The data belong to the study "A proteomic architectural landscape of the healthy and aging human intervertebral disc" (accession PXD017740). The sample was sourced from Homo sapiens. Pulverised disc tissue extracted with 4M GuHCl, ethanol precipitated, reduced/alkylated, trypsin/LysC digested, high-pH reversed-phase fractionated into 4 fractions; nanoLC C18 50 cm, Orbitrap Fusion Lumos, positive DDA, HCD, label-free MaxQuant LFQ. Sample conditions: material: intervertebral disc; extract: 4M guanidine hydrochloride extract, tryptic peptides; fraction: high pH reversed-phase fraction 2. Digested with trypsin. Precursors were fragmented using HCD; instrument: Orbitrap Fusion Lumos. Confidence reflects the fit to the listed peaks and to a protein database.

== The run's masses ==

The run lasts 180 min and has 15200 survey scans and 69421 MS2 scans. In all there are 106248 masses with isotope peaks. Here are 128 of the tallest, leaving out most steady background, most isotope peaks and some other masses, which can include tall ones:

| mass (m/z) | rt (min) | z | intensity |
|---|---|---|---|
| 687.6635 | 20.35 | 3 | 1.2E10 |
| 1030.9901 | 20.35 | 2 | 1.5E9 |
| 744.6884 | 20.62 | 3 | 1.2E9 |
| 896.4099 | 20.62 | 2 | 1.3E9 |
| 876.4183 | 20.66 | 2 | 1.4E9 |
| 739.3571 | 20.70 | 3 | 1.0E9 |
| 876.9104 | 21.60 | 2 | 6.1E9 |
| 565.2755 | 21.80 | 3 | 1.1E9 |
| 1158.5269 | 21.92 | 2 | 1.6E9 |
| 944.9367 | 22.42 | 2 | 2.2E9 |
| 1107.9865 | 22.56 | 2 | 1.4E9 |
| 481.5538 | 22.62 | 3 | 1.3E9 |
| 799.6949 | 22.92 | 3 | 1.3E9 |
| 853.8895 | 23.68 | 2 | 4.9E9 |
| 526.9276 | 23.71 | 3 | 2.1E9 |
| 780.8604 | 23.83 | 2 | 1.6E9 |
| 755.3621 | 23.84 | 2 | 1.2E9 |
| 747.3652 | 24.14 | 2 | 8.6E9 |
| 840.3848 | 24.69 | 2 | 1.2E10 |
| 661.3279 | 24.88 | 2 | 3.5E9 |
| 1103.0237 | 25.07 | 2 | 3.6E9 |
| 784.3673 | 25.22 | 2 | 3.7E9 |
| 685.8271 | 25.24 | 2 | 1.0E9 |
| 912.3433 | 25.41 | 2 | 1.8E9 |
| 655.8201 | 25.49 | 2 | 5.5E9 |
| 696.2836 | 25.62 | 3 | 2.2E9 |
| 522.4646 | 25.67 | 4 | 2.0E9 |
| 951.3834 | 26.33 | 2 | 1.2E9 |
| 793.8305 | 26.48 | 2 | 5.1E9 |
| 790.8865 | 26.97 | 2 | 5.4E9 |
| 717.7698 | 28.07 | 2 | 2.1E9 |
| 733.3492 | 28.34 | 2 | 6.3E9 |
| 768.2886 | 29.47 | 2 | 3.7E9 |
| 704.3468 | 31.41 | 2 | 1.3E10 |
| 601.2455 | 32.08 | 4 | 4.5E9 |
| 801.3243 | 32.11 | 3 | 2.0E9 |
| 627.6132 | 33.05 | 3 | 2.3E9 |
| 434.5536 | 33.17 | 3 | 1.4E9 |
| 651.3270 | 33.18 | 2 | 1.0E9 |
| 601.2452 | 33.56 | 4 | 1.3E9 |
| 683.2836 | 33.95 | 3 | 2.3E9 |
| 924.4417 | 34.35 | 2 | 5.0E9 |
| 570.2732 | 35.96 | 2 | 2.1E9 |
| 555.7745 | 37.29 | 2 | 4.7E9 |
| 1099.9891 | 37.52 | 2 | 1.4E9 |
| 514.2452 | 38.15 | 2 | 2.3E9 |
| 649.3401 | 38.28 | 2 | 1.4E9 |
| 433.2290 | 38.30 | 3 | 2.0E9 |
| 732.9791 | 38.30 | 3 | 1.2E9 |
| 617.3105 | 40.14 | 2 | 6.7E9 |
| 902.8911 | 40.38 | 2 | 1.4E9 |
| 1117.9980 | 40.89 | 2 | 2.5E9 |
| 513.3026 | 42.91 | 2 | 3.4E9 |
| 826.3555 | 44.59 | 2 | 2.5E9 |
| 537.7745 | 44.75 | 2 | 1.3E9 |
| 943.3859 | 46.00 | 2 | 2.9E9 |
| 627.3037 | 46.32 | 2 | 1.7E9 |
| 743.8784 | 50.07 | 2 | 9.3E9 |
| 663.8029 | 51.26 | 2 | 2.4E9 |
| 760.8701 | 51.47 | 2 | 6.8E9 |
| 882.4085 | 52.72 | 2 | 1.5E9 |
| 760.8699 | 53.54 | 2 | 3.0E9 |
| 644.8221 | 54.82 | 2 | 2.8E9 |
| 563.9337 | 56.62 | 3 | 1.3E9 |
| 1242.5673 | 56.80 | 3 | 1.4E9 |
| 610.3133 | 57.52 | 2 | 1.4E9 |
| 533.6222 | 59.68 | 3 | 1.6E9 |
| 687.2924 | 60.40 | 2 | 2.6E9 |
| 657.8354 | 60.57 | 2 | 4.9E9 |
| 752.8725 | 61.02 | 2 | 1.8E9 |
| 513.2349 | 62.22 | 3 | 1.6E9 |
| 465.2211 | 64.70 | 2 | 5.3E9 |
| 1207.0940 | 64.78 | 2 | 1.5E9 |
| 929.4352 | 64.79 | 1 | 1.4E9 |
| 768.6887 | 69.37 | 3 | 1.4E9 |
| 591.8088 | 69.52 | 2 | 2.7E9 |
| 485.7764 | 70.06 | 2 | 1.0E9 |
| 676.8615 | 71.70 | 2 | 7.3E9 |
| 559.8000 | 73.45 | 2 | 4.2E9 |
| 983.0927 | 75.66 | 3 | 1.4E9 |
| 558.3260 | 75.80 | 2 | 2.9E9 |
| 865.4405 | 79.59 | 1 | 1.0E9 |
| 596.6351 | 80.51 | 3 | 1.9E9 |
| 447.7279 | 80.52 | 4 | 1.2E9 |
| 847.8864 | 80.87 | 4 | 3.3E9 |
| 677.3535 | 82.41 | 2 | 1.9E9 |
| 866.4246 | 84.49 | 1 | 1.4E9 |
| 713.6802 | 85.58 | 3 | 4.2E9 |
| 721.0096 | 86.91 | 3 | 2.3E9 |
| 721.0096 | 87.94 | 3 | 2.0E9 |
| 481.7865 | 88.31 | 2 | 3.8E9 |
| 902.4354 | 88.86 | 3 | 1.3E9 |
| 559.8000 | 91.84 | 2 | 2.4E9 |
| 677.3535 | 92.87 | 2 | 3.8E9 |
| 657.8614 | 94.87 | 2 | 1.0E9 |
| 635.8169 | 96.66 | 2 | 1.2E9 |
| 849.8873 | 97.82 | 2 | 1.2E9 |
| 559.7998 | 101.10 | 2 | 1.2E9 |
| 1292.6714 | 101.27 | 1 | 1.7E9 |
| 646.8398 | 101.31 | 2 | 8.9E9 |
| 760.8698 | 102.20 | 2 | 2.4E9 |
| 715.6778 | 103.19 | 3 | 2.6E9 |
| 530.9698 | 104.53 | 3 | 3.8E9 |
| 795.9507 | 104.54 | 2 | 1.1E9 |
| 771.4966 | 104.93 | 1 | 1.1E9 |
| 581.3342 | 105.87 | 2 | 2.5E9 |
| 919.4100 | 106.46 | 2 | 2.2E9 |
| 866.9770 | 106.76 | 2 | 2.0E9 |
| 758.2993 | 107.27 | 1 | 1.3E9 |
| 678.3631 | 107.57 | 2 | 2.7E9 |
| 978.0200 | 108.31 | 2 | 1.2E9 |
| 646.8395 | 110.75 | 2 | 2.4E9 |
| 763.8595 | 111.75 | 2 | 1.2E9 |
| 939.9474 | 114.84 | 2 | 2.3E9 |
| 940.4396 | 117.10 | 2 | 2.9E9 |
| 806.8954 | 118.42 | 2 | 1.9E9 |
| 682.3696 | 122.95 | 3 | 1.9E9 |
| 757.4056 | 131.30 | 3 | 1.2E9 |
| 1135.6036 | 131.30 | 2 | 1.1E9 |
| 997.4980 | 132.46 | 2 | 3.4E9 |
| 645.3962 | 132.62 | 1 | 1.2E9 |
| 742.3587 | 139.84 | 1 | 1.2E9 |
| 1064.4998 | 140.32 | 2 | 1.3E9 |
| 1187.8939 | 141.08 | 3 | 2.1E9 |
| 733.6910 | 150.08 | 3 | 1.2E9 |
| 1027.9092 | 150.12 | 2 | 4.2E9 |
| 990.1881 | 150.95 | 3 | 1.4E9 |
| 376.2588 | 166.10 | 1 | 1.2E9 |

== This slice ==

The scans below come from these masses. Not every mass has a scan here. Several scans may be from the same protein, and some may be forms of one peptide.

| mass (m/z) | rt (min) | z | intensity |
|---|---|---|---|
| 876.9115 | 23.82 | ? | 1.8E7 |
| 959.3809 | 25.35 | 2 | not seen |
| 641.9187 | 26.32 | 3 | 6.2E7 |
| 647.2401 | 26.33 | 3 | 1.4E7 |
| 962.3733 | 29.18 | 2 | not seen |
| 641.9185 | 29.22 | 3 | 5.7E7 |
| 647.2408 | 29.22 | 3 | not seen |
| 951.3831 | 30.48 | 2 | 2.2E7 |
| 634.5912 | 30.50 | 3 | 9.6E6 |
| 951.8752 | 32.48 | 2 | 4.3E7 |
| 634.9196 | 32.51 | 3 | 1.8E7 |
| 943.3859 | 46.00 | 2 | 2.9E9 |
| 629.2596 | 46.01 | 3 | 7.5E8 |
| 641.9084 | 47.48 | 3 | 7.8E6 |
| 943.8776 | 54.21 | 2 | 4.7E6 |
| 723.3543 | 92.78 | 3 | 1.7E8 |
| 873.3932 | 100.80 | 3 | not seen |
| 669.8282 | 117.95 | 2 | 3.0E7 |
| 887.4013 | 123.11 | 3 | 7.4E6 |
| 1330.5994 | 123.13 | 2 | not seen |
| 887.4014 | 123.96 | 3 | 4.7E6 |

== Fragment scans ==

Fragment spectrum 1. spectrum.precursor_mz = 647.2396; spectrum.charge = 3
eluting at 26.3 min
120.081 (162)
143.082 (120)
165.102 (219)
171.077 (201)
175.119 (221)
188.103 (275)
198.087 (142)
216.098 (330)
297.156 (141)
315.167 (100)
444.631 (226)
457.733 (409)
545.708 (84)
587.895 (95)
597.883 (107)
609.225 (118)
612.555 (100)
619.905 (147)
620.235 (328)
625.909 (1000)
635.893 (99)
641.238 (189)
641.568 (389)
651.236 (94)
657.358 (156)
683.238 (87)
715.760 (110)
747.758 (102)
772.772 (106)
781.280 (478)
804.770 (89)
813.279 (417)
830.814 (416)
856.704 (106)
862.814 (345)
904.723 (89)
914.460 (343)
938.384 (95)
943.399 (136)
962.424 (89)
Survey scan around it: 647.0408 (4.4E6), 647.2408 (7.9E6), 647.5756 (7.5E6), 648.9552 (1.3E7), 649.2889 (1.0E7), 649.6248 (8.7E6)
Match: NTVMEC(cam)DAC(cam)GM(ox)QQSVR with a calcium ion in place of two protons (+37.947 Da); the site is not settled
Probability correct: 0.40
Source protein: Cartilage oligomeric matrix protein (COMP, P49747), if the peptide is right
Peak identities: 175.119 (y1) | 683.238 (y11(2+)) | 747.758 (y12(2+)) | 813.279 (y13(2+)) | 862.814 (y14(2+)) | 609.225 (y15(3+)) | 216.098 (b2) | 315.167 (b3) | 651.236 (y11-CH4SO(2+)) | 715.760 (y12-CH4SO(2+)) | 781.280 (y13-CH4SO(2+)) | 804.770 (y13-NH3(2+)) | 830.814 (y14-CH4SO(2+)) | 198.087 (b2-H2O) | 297.156 (b3-H2O) | 188.103 (a2) | 625.909 (prec-CH4SO(3+)) | 641.238 (prec-H2O(3+)) | 641.568 (prec-NH3(3+))

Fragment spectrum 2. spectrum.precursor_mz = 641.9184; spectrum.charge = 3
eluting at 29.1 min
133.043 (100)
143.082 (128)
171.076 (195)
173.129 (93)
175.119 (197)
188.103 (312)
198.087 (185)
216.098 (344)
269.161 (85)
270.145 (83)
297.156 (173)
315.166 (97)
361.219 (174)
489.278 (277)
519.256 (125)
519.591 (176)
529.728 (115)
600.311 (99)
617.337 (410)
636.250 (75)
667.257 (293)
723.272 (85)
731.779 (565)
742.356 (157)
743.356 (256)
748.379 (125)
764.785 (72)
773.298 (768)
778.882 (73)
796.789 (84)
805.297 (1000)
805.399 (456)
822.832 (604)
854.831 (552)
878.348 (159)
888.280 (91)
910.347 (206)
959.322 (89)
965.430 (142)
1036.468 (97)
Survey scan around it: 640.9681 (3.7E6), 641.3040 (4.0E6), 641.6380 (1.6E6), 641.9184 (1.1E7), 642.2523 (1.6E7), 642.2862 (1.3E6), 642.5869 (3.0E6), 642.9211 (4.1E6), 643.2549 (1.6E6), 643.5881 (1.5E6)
Match: NTVM(ox)EC(cam)DAC(cam)GMQQSVR with a sodium ion in place of a proton (+21.982 Da); the site is not settled
Probability correct: 0.90
Source protein: Cartilage oligomeric matrix protein (COMP, P49747)
Peak identities: 175.119 (y1) | 361.219 (y3) | 489.278 (y4) | 617.337 (y5) | 748.379 (y6) | 805.399 (y7) | 965.430 (y8) | 1036.468 (y9) | 667.257 (y11(2+)) | 731.779 (y12(2+)) | 805.297 (y13(2+)) | 854.831 (y14(2+)) | 216.098 (b2) | 315.166 (b3) | 888.280 (b7) | 959.322 (b8) | 600.311 (y5-NH3) | 723.272 (y12-NH3(2+)) | 773.298 (y13-CH4SO(2+)) | 796.789 (y13-NH3(2+)) | 822.832 (y14-CH4SO(2+)) | 198.087 (b2-H2O) | 297.156 (b3-H2O) | 188.103 (a2) | 636.250 (prec-NH3(3+)) | 133.043 (immonium C(cam))

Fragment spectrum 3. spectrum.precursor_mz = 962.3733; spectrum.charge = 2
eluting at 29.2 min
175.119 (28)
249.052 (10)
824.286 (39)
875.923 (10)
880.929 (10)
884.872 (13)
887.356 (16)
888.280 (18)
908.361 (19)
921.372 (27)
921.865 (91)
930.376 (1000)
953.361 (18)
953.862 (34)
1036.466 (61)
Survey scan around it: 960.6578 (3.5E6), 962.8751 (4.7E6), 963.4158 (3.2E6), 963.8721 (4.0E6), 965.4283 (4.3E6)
Match: NTVM(ox)EC(cam)DAC(cam)GMQQSVR, carrying a sodium ion in place of a proton (+21.982 Da) at an undetermined site
Probability correct: 0.40
Source protein: Cartilage oligomeric matrix protein (COMP, P49747), if the peptide is right
Peak identities: 175.119 (y1) | 1036.466 (y9) | 888.280 (b7) | 824.286 (b7-CH4SO) | 930.376 (prec-CH4SO(2+)) | 953.361 (prec-H2O(2+)) | 953.862 (prec-NH3(2+))

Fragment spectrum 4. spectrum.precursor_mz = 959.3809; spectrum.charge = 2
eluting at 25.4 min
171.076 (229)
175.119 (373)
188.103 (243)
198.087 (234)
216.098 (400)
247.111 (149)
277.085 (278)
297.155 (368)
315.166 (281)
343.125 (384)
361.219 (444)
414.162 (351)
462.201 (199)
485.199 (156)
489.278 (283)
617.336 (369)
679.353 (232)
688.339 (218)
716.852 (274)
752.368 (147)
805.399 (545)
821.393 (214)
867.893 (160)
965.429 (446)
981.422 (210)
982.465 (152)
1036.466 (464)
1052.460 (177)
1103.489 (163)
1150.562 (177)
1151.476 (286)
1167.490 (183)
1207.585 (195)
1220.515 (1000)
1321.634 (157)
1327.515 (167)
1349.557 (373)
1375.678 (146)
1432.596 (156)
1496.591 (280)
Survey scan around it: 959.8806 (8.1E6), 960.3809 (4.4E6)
Against scan 2, the neutral mass is about 5.99 Da lighter. Recurring here: that scan's b2, b3, y1, y3, y4 and y5.
Match: NTVM(ox)EC(cam)DAC(cam)GM(ox)QQSVR
Probability correct: 0.99
Source protein: Cartilage oligomeric matrix protein (COMP, P49747)
Peak identities: 175.119 (y1) | 361.219 (y3) | 489.278 (y4) | 617.336 (y5) | 821.393 (y7) | 981.422 (y8) | 1052.460 (y9) | 1167.490 (y10) | 1327.515 (y11) | 216.098 (b2) | 315.166 (b3) | 462.201 (b4) | 1103.489 (y10-CH4SO) | 198.087 (b2-H2O) | 297.155 (b3-H2O) | 188.103 (a2)

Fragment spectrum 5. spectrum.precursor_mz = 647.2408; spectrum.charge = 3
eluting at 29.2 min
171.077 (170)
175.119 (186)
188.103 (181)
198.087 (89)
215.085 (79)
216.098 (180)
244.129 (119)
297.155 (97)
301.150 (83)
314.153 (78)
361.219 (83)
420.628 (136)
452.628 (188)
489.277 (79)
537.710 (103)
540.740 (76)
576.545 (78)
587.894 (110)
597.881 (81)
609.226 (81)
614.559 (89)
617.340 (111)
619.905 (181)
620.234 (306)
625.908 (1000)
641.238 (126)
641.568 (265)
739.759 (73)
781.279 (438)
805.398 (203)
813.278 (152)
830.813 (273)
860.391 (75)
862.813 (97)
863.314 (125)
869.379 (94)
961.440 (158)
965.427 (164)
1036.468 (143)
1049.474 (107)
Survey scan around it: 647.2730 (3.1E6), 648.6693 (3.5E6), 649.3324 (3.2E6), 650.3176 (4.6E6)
Relative to scan 4, this peptide measures about 21.95 Da heavier. Shared peaks include that scan's b2, y1, y3, y4 and y5.
Match: NTVM(ox)EC(cam)DAC(cam)GMQQSVR + a calcium ion in place of two protons (+37.947 Da) (site open)
Probability correct: 0.90
Source protein: Cartilage oligomeric matrix protein (COMP, P49747)
Peak identities: 175.119 (y1) | 361.219 (y3) | 489.277 (y4) | 617.340 (y5) | 805.398 (y7) | 965.427 (y8) | 1036.468 (y9) | 739.759 (y12(2+)) | 813.278 (y13(2+)) | 862.813 (y14(2+)) | 609.226 (y15(3+)) | 216.098 (b2) | 781.279 (y13-CH4SO(2+)) | 830.813 (y14-CH4SO(2+)) | 198.087 (b2-H2O) | 297.155 (b3-H2O) | 188.103 (a2) | 625.908 (prec-CH4SO(3+)) | 641.238 (prec-H2O(3+)) | 641.568 (prec-NH3(3+)) | 863.314 (y14(2+)+i)

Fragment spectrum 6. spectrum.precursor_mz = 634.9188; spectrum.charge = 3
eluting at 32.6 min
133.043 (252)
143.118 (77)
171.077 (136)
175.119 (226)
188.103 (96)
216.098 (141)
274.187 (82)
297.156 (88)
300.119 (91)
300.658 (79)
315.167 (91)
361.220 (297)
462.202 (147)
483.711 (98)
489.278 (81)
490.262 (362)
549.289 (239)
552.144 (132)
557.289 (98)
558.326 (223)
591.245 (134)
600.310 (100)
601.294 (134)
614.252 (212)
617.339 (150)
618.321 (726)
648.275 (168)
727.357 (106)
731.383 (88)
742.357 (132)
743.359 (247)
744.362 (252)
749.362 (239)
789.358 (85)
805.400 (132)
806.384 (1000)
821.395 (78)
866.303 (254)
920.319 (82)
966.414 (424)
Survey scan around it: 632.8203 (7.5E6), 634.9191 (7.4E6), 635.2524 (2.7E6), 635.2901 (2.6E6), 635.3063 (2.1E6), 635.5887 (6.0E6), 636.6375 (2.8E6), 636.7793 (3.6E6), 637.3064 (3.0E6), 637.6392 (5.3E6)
Compared with scan 4, the neutral mass is about 15.01 Da lighter. The peaks in common include scan 4's b2, b3, b4, y1 and y3. Shifted by that mass: scan 4's y7 to 806.384, y8 to 966.414.
Match: NTVM(ox)EC(cam)DAC(cam)GMQQ(deam)SVR
Probability correct: 0.80
Other contenders: NTVM(ox)EC(cam)DAC(cam)GMQ(deam)QSVR - 0.20
Same sequence; the site is what is uncertain.
Source protein: Cartilage oligomeric matrix protein (COMP, P49747)
Peak identities for the first candidate: 175.119 (y1) | 274.187 (y2) | 361.220 (y3) | 490.262 (y4) | 618.321 (y5) | 749.362 (y6) | 806.384 (y7) | 966.414 (y8) | 483.711 (y8(2+)) | 216.098 (b2) | 315.167 (b3) | 462.202 (b4) | 591.245 (b5) | 866.303 (b7) | 600.310 (y5-H2O) | 601.294 (y5-NH3) | 300.658 (y5-H2O(2+)) | 789.358 (y7-NH3) | 297.156 (b3-H2O) | 920.319 (b8-NH3) | 188.103 (a2) | 552.144 (M(ox)EC(cam)D internal) | 133.043 (immonium C(cam))

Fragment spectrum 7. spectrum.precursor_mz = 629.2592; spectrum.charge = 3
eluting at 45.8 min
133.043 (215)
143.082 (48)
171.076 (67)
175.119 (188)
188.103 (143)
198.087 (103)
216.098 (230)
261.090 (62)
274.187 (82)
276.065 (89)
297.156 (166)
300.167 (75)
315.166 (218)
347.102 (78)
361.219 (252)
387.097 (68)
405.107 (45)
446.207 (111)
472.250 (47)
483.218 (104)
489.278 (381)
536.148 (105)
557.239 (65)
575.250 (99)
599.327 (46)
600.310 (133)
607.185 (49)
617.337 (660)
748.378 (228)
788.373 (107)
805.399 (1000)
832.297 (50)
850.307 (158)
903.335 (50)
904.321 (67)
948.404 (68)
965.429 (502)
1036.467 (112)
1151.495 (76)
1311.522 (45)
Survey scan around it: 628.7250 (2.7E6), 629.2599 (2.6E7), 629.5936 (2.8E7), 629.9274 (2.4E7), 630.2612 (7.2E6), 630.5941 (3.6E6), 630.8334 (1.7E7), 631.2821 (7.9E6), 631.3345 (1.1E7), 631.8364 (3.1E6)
Against scan 4, the neutral mass is about 31.99 Da lighter. The peaks in common include scan 4's b2, b3, y1, y3, y4 and y5.
Match: NTVMEC(cam)DAC(cam)GMQQSVR
Probability correct: 0.99
Source protein: Cartilage oligomeric matrix protein (COMP, P49747)
Peak identities: 175.119 (y1) | 274.187 (y2) | 361.219 (y3) | 489.278 (y4) | 617.337 (y5) | 748.378 (y6) | 805.399 (y7) | 965.429 (y8) | 483.218 (y8(2+)) | 1036.467 (y9) | 1151.495 (y10) | 1311.522 (y11) | 216.098 (b2) | 315.166 (b3) | 446.207 (b4) | 575.250 (b5) | 850.307 (b7) | 472.250 (y4-NH3) | 599.327 (y5-H2O) | 600.310 (y5-NH3) | 300.167 (y5-H2O(2+)) | 788.373 (y7-NH3) | 948.404 (y8-NH3) | 198.087 (b2-H2O) | 297.156 (b3-H2O) | 557.239 (b5-H2O) | 832.297 (b7-H2O) | 903.335 (b8-H2O) | 904.321 (b8-NH3) | 188.103 (a2) | 261.090 (ME internal) | 276.065 (C(cam)D internal) | 347.102 (C(cam)DA internal) | 387.097 (EC(cam)D-H2O internal) | 405.107 (EC(cam)D internal) | 536.148 (MEC(cam)D internal) | 133.043 (immonium C(cam))

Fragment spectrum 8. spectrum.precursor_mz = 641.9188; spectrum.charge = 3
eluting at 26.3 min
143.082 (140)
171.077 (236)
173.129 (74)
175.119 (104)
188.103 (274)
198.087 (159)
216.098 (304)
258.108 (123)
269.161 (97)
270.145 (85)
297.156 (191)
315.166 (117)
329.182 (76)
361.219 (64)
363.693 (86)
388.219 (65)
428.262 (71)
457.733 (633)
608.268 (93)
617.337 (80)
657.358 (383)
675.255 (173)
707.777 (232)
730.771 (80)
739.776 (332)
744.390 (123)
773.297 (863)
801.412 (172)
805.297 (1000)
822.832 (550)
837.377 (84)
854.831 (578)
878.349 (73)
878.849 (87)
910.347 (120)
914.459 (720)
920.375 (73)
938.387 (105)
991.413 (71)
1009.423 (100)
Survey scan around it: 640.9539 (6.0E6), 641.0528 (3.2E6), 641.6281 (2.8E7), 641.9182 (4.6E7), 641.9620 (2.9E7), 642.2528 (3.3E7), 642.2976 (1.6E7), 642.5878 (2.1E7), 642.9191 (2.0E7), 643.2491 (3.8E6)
Match: NTVMEC(cam)DAC(cam)GM(ox)QQSVR plus a sodium ion in place of a proton (+21.982 Da), site not determined
Probability correct: 0.40
Source protein: Cartilage oligomeric matrix protein (COMP, P49747), if the peptide is right
Peak identities: 175.119 (y1) | 361.219 (y3) | 617.337 (y5) | 675.255 (y11(2+)) | 739.776 (y12(2+)) | 805.297 (y13(2+)) | 854.831 (y14(2+)) | 216.098 (b2) | 315.166 (b3) | 707.777 (y12-CH4SO(2+)) | 730.771 (y12-H2O(2+)) | 773.297 (y13-CH4SO(2+)) | 822.832 (y14-CH4SO(2+)) | 198.087 (b2-H2O) | 297.156 (b3-H2O) | 188.103 (a2)

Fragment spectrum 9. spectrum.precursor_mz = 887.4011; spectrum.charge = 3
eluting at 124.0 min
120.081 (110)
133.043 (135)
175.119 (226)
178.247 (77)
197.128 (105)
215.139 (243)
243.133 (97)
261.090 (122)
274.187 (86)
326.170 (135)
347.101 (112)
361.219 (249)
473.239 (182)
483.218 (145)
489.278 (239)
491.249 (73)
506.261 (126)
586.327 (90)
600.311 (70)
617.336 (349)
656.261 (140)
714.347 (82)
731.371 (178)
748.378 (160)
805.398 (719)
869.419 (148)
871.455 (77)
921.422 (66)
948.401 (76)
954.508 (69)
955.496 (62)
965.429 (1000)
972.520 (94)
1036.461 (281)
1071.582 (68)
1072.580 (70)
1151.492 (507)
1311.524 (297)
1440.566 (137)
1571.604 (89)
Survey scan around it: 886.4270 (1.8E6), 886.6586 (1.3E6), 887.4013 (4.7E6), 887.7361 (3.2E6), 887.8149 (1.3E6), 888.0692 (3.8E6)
Relative to scan 7, this peptide measures about 774.43 Da heavier. Recurring here: scan 7's y5, y6, y7, y8, y8(2+), y9, y10 and y11.
Match: EITFLK(carb)NTVMEC(cam)DAC(cam)GMQQSVR
Probability correct: 0.90
Source protein: Cartilage oligomeric matrix protein (COMP, P49747)
Peak identities: 175.119 (y1) | 274.187 (y2) | 361.219 (y3) | 489.278 (y4) | 617.336 (y5) | 748.378 (y6) | 805.398 (y7) | 965.429 (y8) | 483.218 (y8(2+)) | 1036.461 (y9) | 1151.492 (y10) | 1311.524 (y11) | 656.261 (y11(2+)) | 1440.566 (y12) | 1571.604 (y13) | 243.133 (b2) | 491.249 (b4) | 600.311 (y5-NH3) | 948.401 (y8-NH3) | 326.170 (b3-H2O) | 473.239 (b4-H2O) | 586.327 (b5-H2O) | 972.520 (b8-H2O) | 1071.582 (b9-H2O) | 215.139 (a2) | 261.090 (ME internal) | 347.101 (C(cam)DA internal) | 120.081 (immonium F) | 133.043 (immonium C(cam)) | 1072.580 (b9-H2O+i)

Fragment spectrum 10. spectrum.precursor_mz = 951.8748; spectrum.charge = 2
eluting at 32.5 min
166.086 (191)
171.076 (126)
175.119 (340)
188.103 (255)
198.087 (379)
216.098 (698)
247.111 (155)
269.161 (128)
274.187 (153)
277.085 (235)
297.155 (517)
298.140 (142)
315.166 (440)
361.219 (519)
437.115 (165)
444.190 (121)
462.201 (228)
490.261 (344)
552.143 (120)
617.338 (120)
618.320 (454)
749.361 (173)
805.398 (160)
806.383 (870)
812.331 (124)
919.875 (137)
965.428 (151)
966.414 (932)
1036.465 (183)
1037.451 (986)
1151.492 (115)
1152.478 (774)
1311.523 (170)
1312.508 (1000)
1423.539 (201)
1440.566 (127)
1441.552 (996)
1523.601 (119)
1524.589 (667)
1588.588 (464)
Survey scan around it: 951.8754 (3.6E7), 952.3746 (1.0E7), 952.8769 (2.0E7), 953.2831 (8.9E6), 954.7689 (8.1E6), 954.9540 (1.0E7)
Compared with scan 4, this peptide measures about 15.01 Da lighter. The peaks in common include scan 4's b2, b3, b4, y1 and y3. Moved by the same mass: scan 4's y7 to 806.383, y8 to 966.414, y9 to 1037.451, y10 to 1152.478, y11 to 1312.508.
Match: NTVM(ox)EC(cam)DAC(cam)GMQQ(deam)SVR
Probability correct: 0.95
Source protein: Cartilage oligomeric matrix protein (COMP, P49747)
Peak identities: 175.119 (y1) | 274.187 (y2) | 361.219 (y3) | 490.261 (y4) | 618.320 (y5) | 749.361 (y6) | 806.383 (y7) | 966.414 (y8) | 1037.451 (y9) | 1152.478 (y10) | 1312.508 (y11) | 1441.552 (y12) | 1588.588 (y13) | 216.098 (b2) | 315.166 (b3) | 462.201 (b4) | 1423.539 (y12-H2O) | 1524.589 (y13-CH4SO) | 198.087 (b2-H2O) | 297.155 (b3-H2O) | 298.140 (b3-NH3) | 444.190 (b4-H2O) | 188.103 (a2) | 919.875 (prec-CH4SO(2+)) | 247.111 (VM(ox) internal) | 277.085 (M(ox)E internal) | 437.115 (M(ox)EC(cam) internal) | 552.143 (M(ox)EC(cam)D internal)

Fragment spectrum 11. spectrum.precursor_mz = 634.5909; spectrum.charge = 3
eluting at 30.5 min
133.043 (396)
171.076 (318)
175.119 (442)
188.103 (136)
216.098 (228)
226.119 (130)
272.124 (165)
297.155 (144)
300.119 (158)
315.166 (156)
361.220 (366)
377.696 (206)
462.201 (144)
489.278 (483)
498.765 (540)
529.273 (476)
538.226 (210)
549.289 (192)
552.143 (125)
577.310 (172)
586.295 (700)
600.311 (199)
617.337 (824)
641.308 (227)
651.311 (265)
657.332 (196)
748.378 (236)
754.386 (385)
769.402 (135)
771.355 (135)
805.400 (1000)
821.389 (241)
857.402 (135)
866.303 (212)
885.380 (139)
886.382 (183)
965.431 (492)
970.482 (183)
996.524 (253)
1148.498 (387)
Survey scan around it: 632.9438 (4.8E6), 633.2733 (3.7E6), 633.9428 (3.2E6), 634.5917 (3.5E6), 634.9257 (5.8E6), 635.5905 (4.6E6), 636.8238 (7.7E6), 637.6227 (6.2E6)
Against scan 4, the neutral mass is about 16.00 Da lighter. Shared peaks include that scan's b2, b3, b4, y1, y3, y4 and y5. Moved by the same mass: that scan's y7 to 805.400, y8 to 965.431.
Match: NTVM(ox)EC(cam)DAC(cam)GMQQSVR
Probability correct: 0.99
Source protein: Cartilage oligomeric matrix protein (COMP, P49747)
Peak identities: 175.119 (y1) | 361.220 (y3) | 489.278 (y4) | 617.337 (y5) | 748.378 (y6) | 805.400 (y7) | 965.431 (y8) | 216.098 (b2) | 315.166 (b3) | 462.201 (b4) | 866.303 (b7) | 600.311 (y5-NH3) | 297.155 (b3-H2O) | 188.103 (a2) | 552.143 (M(ox)EC(cam)D internal) | 133.043 (immonium C(cam))

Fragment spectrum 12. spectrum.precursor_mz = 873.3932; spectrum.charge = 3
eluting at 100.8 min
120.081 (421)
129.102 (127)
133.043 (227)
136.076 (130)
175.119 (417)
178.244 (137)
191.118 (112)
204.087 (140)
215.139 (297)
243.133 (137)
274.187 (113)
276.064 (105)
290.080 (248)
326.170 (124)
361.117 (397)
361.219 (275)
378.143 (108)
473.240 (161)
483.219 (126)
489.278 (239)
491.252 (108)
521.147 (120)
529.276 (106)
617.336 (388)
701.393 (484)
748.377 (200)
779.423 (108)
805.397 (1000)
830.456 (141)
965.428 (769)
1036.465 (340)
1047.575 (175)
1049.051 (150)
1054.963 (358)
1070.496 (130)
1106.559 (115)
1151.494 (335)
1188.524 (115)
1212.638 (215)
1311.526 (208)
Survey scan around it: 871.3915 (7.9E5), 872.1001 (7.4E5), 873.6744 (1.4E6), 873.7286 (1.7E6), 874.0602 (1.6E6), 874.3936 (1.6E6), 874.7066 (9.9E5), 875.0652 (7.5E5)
Against scan 9, this peptide measures about 42.02 Da lighter. The peaks in common include scan 9's y5, y6, y7, y8, y8(2+), y9, y10 and y11.
Match: EITFLKN(deam)TVMEC(cam)DAC(cam)GMQQSVR
Probability correct: 0.90
Source protein: Cartilage oligomeric matrix protein (COMP, P49747)
Peak identities: 175.119 (y1) | 274.187 (y2) | 361.219 (y3) | 489.278 (y4) | 617.336 (y5) | 748.377 (y6) | 805.397 (y7) | 965.428 (y8) | 483.219 (y8(2+)) | 1036.465 (y9) | 1151.494 (y10) | 1311.526 (y11) | 1188.524 (y20(2+)) | 243.133 (b2) | 491.252 (b4) | 1047.575 (b9) | 326.170 (b3-H2O) | 473.240 (b4-H2O) | 215.139 (a2) | 276.064 (C(cam)D internal) | 290.080 (EC(cam) internal) | 120.081 (immonium F) | 133.043 (immonium C(cam))

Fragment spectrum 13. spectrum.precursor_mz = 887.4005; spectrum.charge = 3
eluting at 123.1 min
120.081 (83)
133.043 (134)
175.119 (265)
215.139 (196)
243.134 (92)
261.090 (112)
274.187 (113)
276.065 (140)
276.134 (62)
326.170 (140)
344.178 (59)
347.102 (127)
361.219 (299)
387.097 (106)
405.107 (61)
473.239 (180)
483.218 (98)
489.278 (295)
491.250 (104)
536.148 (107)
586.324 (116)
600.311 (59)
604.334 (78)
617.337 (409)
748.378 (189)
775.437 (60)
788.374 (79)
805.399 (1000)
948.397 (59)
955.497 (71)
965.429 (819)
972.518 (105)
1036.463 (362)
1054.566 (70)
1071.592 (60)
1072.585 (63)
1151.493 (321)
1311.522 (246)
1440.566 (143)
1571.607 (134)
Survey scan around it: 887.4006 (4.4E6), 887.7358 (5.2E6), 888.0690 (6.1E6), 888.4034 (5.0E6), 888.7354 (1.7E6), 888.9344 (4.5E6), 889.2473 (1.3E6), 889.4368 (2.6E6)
The same precursor as scan 9. The peaks in common include that scan's y7, y8, y8(2+), y9, y10, y11, y12 and y13.
Match: EITFLK(carb)NTVMEC(cam)DAC(cam)GMQQSVR
Probability correct: 0.90
Source protein: Cartilage oligomeric matrix protein (COMP, P49747)
Peak identities: 175.119 (y1) | 274.187 (y2) | 361.219 (y3) | 489.278 (y4) | 617.337 (y5) | 748.378 (y6) | 805.399 (y7) | 965.429 (y8) | 483.218 (y8(2+)) | 1036.463 (y9) | 1151.493 (y10) | 1311.522 (y11) | 1440.566 (y12) | 1571.607 (y13) | 243.134 (b2) | 344.178 (b3) | 491.250 (b4) | 604.334 (b5) | 775.437 (b6) | 600.311 (y5-NH3) | 788.374 (y7-NH3) | 948.397 (y8-NH3) | 326.170 (b3-H2O) | 473.239 (b4-H2O) | 586.324 (b5-H2O) | 972.518 (b8-H2O) | 1071.592 (b9-H2O) | 215.139 (a2) | 261.090 (ME internal) | 276.065 (C(cam)D internal) | 347.102 (C(cam)DA internal) | 387.097 (EC(cam)D-H2O internal) | 405.107 (EC(cam)D internal) | 536.148 (MEC(cam)D internal) | 120.081 (immonium F) | 133.043 (immonium C(cam))

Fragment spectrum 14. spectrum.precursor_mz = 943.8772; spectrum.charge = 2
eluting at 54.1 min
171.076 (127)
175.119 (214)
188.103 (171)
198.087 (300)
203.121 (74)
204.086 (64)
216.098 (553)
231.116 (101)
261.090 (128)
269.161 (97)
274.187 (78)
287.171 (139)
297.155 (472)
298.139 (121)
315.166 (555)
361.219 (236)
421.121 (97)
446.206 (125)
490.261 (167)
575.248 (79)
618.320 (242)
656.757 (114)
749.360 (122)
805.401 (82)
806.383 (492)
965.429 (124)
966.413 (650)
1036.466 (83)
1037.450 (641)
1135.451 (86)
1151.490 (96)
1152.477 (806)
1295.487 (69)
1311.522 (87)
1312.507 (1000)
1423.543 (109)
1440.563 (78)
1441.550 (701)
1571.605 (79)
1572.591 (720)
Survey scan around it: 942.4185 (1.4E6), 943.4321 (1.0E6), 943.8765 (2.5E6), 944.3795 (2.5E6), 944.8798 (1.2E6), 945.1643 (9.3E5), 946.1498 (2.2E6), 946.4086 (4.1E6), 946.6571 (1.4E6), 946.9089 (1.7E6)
Against scan 7, the neutral mass is about 0.98 Da heavier. Recurring here: scan 7's b2, b3, b4, b5, y1, y2 and y3. Shifted by that mass: that scan's y4 to 490.261, y5 to 618.320, y6 to 749.360, y7 to 806.383, y8 to 966.413.
Match: NTVMEC(cam)DAC(cam)GMQQ(deam)SVR
Probability correct: 0.98
Source protein: Cartilage oligomeric matrix protein (COMP, P49747)
Peak identities: 175.119 (y1) | 274.187 (y2) | 361.219 (y3) | 490.261 (y4) | 618.320 (y5) | 749.360 (y6) | 806.383 (y7) | 966.413 (y8) | 1037.450 (y9) | 1152.477 (y10) | 1312.507 (y11) | 656.757 (y11(2+)) | 1441.550 (y12) | 1572.591 (y13) | 216.098 (b2) | 315.166 (b3) | 446.206 (b4) | 575.248 (b5) | 1135.451 (y10-NH3) | 1295.487 (y11-NH3) | 1423.543 (y12-H2O) | 198.087 (b2-H2O) | 297.155 (b3-H2O) | 298.139 (b3-NH3) | 188.103 (a2) | 287.171 (a3) | 203.121 (VM-CO internal) | 231.116 (VM internal) | 261.090 (ME internal) | 421.121 (MEC(cam) internal)

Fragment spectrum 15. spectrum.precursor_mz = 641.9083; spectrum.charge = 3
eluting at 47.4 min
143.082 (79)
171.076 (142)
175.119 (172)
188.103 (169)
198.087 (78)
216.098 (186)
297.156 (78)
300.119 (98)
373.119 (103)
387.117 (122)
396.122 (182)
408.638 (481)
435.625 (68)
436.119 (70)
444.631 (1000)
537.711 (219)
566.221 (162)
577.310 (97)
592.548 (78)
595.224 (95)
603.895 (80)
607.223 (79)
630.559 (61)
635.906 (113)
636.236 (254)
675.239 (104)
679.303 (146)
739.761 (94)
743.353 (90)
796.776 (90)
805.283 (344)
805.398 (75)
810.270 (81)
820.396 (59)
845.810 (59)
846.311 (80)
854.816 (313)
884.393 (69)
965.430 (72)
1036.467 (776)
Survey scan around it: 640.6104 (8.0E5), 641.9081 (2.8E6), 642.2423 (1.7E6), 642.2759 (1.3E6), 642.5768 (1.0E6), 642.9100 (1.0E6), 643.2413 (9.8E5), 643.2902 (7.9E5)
Against scan 5, this peptide measures about 16.00 Da lighter. Shared peaks include scan 5's b2, y1, y7, y8, y9 and y12(2+). Shifted by that mass, divided by the ion's charge: that scan's y13(2+) to 805.283, y14(2+) to 854.816, y15(3+) to 603.895.
Match: NTVMEC(cam)DAC(cam)GMQQSVR plus a calcium ion in place of two protons (+37.947 Da), site not determined
Probability correct: 0.90
Source protein: Cartilage oligomeric matrix protein (COMP, P49747)
Peak identities: 175.119 (y1) | 805.398 (y7) | 965.430 (y8) | 1036.467 (y9) | 595.224 (y10(2+)) | 675.239 (y11(2+)) | 739.761 (y12(2+)) | 805.283 (y13(2+)) | 854.816 (y14(2+)) | 603.895 (y15(3+)) | 216.098 (b2) | 796.776 (y13-NH3(2+)) | 845.810 (y14-H2O(2+)) | 198.087 (b2-H2O) | 297.156 (b3-H2O) | 188.103 (a2) | 635.906 (prec-H2O(3+)) | 636.236 (prec-NH3(3+)) | 846.311 (y14-H2O(2+)+i)

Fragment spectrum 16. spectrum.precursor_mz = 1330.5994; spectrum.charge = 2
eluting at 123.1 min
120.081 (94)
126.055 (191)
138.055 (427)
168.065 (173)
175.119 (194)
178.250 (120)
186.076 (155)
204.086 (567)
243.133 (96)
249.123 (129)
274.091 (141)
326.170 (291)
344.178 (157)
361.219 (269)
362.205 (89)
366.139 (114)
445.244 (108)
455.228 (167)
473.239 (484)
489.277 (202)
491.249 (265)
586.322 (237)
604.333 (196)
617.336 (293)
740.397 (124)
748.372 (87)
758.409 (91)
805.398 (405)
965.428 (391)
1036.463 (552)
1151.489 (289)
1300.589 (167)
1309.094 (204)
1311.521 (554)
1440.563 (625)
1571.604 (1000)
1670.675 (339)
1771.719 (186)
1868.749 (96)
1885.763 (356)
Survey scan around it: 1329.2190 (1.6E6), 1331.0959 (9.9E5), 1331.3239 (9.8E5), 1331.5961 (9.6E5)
Match: unknown

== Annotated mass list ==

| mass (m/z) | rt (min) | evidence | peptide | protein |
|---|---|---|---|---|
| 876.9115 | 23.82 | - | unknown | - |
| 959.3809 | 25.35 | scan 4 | NTVM(ox)EC(cam)DAC(cam)GM(ox)QQSVR | COMP |
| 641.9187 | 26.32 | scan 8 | NTVMEC(cam)DAC(cam)GM(ox)QQSVR plus a sodium ion in place of a proton (+21.982 Da), site not determined (only a guess) | COMP, if the peptide is right |
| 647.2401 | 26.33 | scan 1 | NTVMEC(cam)DAC(cam)GM(ox)QQSVR, carrying a calcium ion in place of two protons (+37.947 Da) at an undetermined site (only a guess) | COMP, if the peptide is right |
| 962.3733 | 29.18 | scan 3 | NTVM(ox)EC(cam)DAC(cam)GMQQSVR and a sodium ion in place of a proton (+21.982 Da), position not fixed by the fragments (only a guess) | COMP, if the peptide is right |
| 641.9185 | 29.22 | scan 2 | NTVM(ox)EC(cam)DAC(cam)GMQQSVR with a sodium ion in place of a proton (+21.982 Da); the site is not settled | COMP |
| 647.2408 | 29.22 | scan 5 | NTVM(ox)EC(cam)DAC(cam)GMQQSVR and a calcium ion in place of two protons (+37.947 Da), position not fixed by the fragments | COMP |
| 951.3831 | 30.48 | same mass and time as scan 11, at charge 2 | NTVM(ox)EC(cam)DAC(cam)GMQQSVR | COMP |
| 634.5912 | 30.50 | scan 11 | NTVM(ox)EC(cam)DAC(cam)GMQQSVR | COMP |
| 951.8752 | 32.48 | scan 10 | NTVM(ox)EC(cam)DAC(cam)GMQQ(deam)SVR | COMP |
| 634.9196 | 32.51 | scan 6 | NTVM(ox)EC(cam)DAC(cam)GMQQ(deam)SVR (site uncertain) | COMP |
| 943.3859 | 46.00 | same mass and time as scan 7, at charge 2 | NTVMEC(cam)DAC(cam)GMQQSVR | COMP |
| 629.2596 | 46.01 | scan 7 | NTVMEC(cam)DAC(cam)GMQQSVR | COMP |
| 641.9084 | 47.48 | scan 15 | NTVMEC(cam)DAC(cam)GMQQSVR and a calcium ion in place of two protons (+37.947 Da), position not fixed by the fragments | COMP |
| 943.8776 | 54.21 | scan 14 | NTVMEC(cam)DAC(cam)GMQQ(deam)SVR | COMP |
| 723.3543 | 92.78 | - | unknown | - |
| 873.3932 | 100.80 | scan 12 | EITFLKN(deam)TVMEC(cam)DAC(cam)GMQQSVR | COMP |
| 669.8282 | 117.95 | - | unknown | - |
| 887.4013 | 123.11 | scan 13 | EITFLK(carb)NTVMEC(cam)DAC(cam)GMQQSVR | COMP |
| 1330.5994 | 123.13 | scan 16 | unknown | - |
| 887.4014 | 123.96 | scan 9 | EITFLK(carb)NTVMEC(cam)DAC(cam)GMQQSVR | COMP |

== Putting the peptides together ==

- Scans 2, 4, 5, 6, 7, 9, 10, 11, 12, 13, 14 and 15: 2 peptides of Cartilage oligomeric matrix protein (COMP, P49747). These scans cover residues 58-79 of its 757 residues. Scans 1, 3 and 8 may belong here too.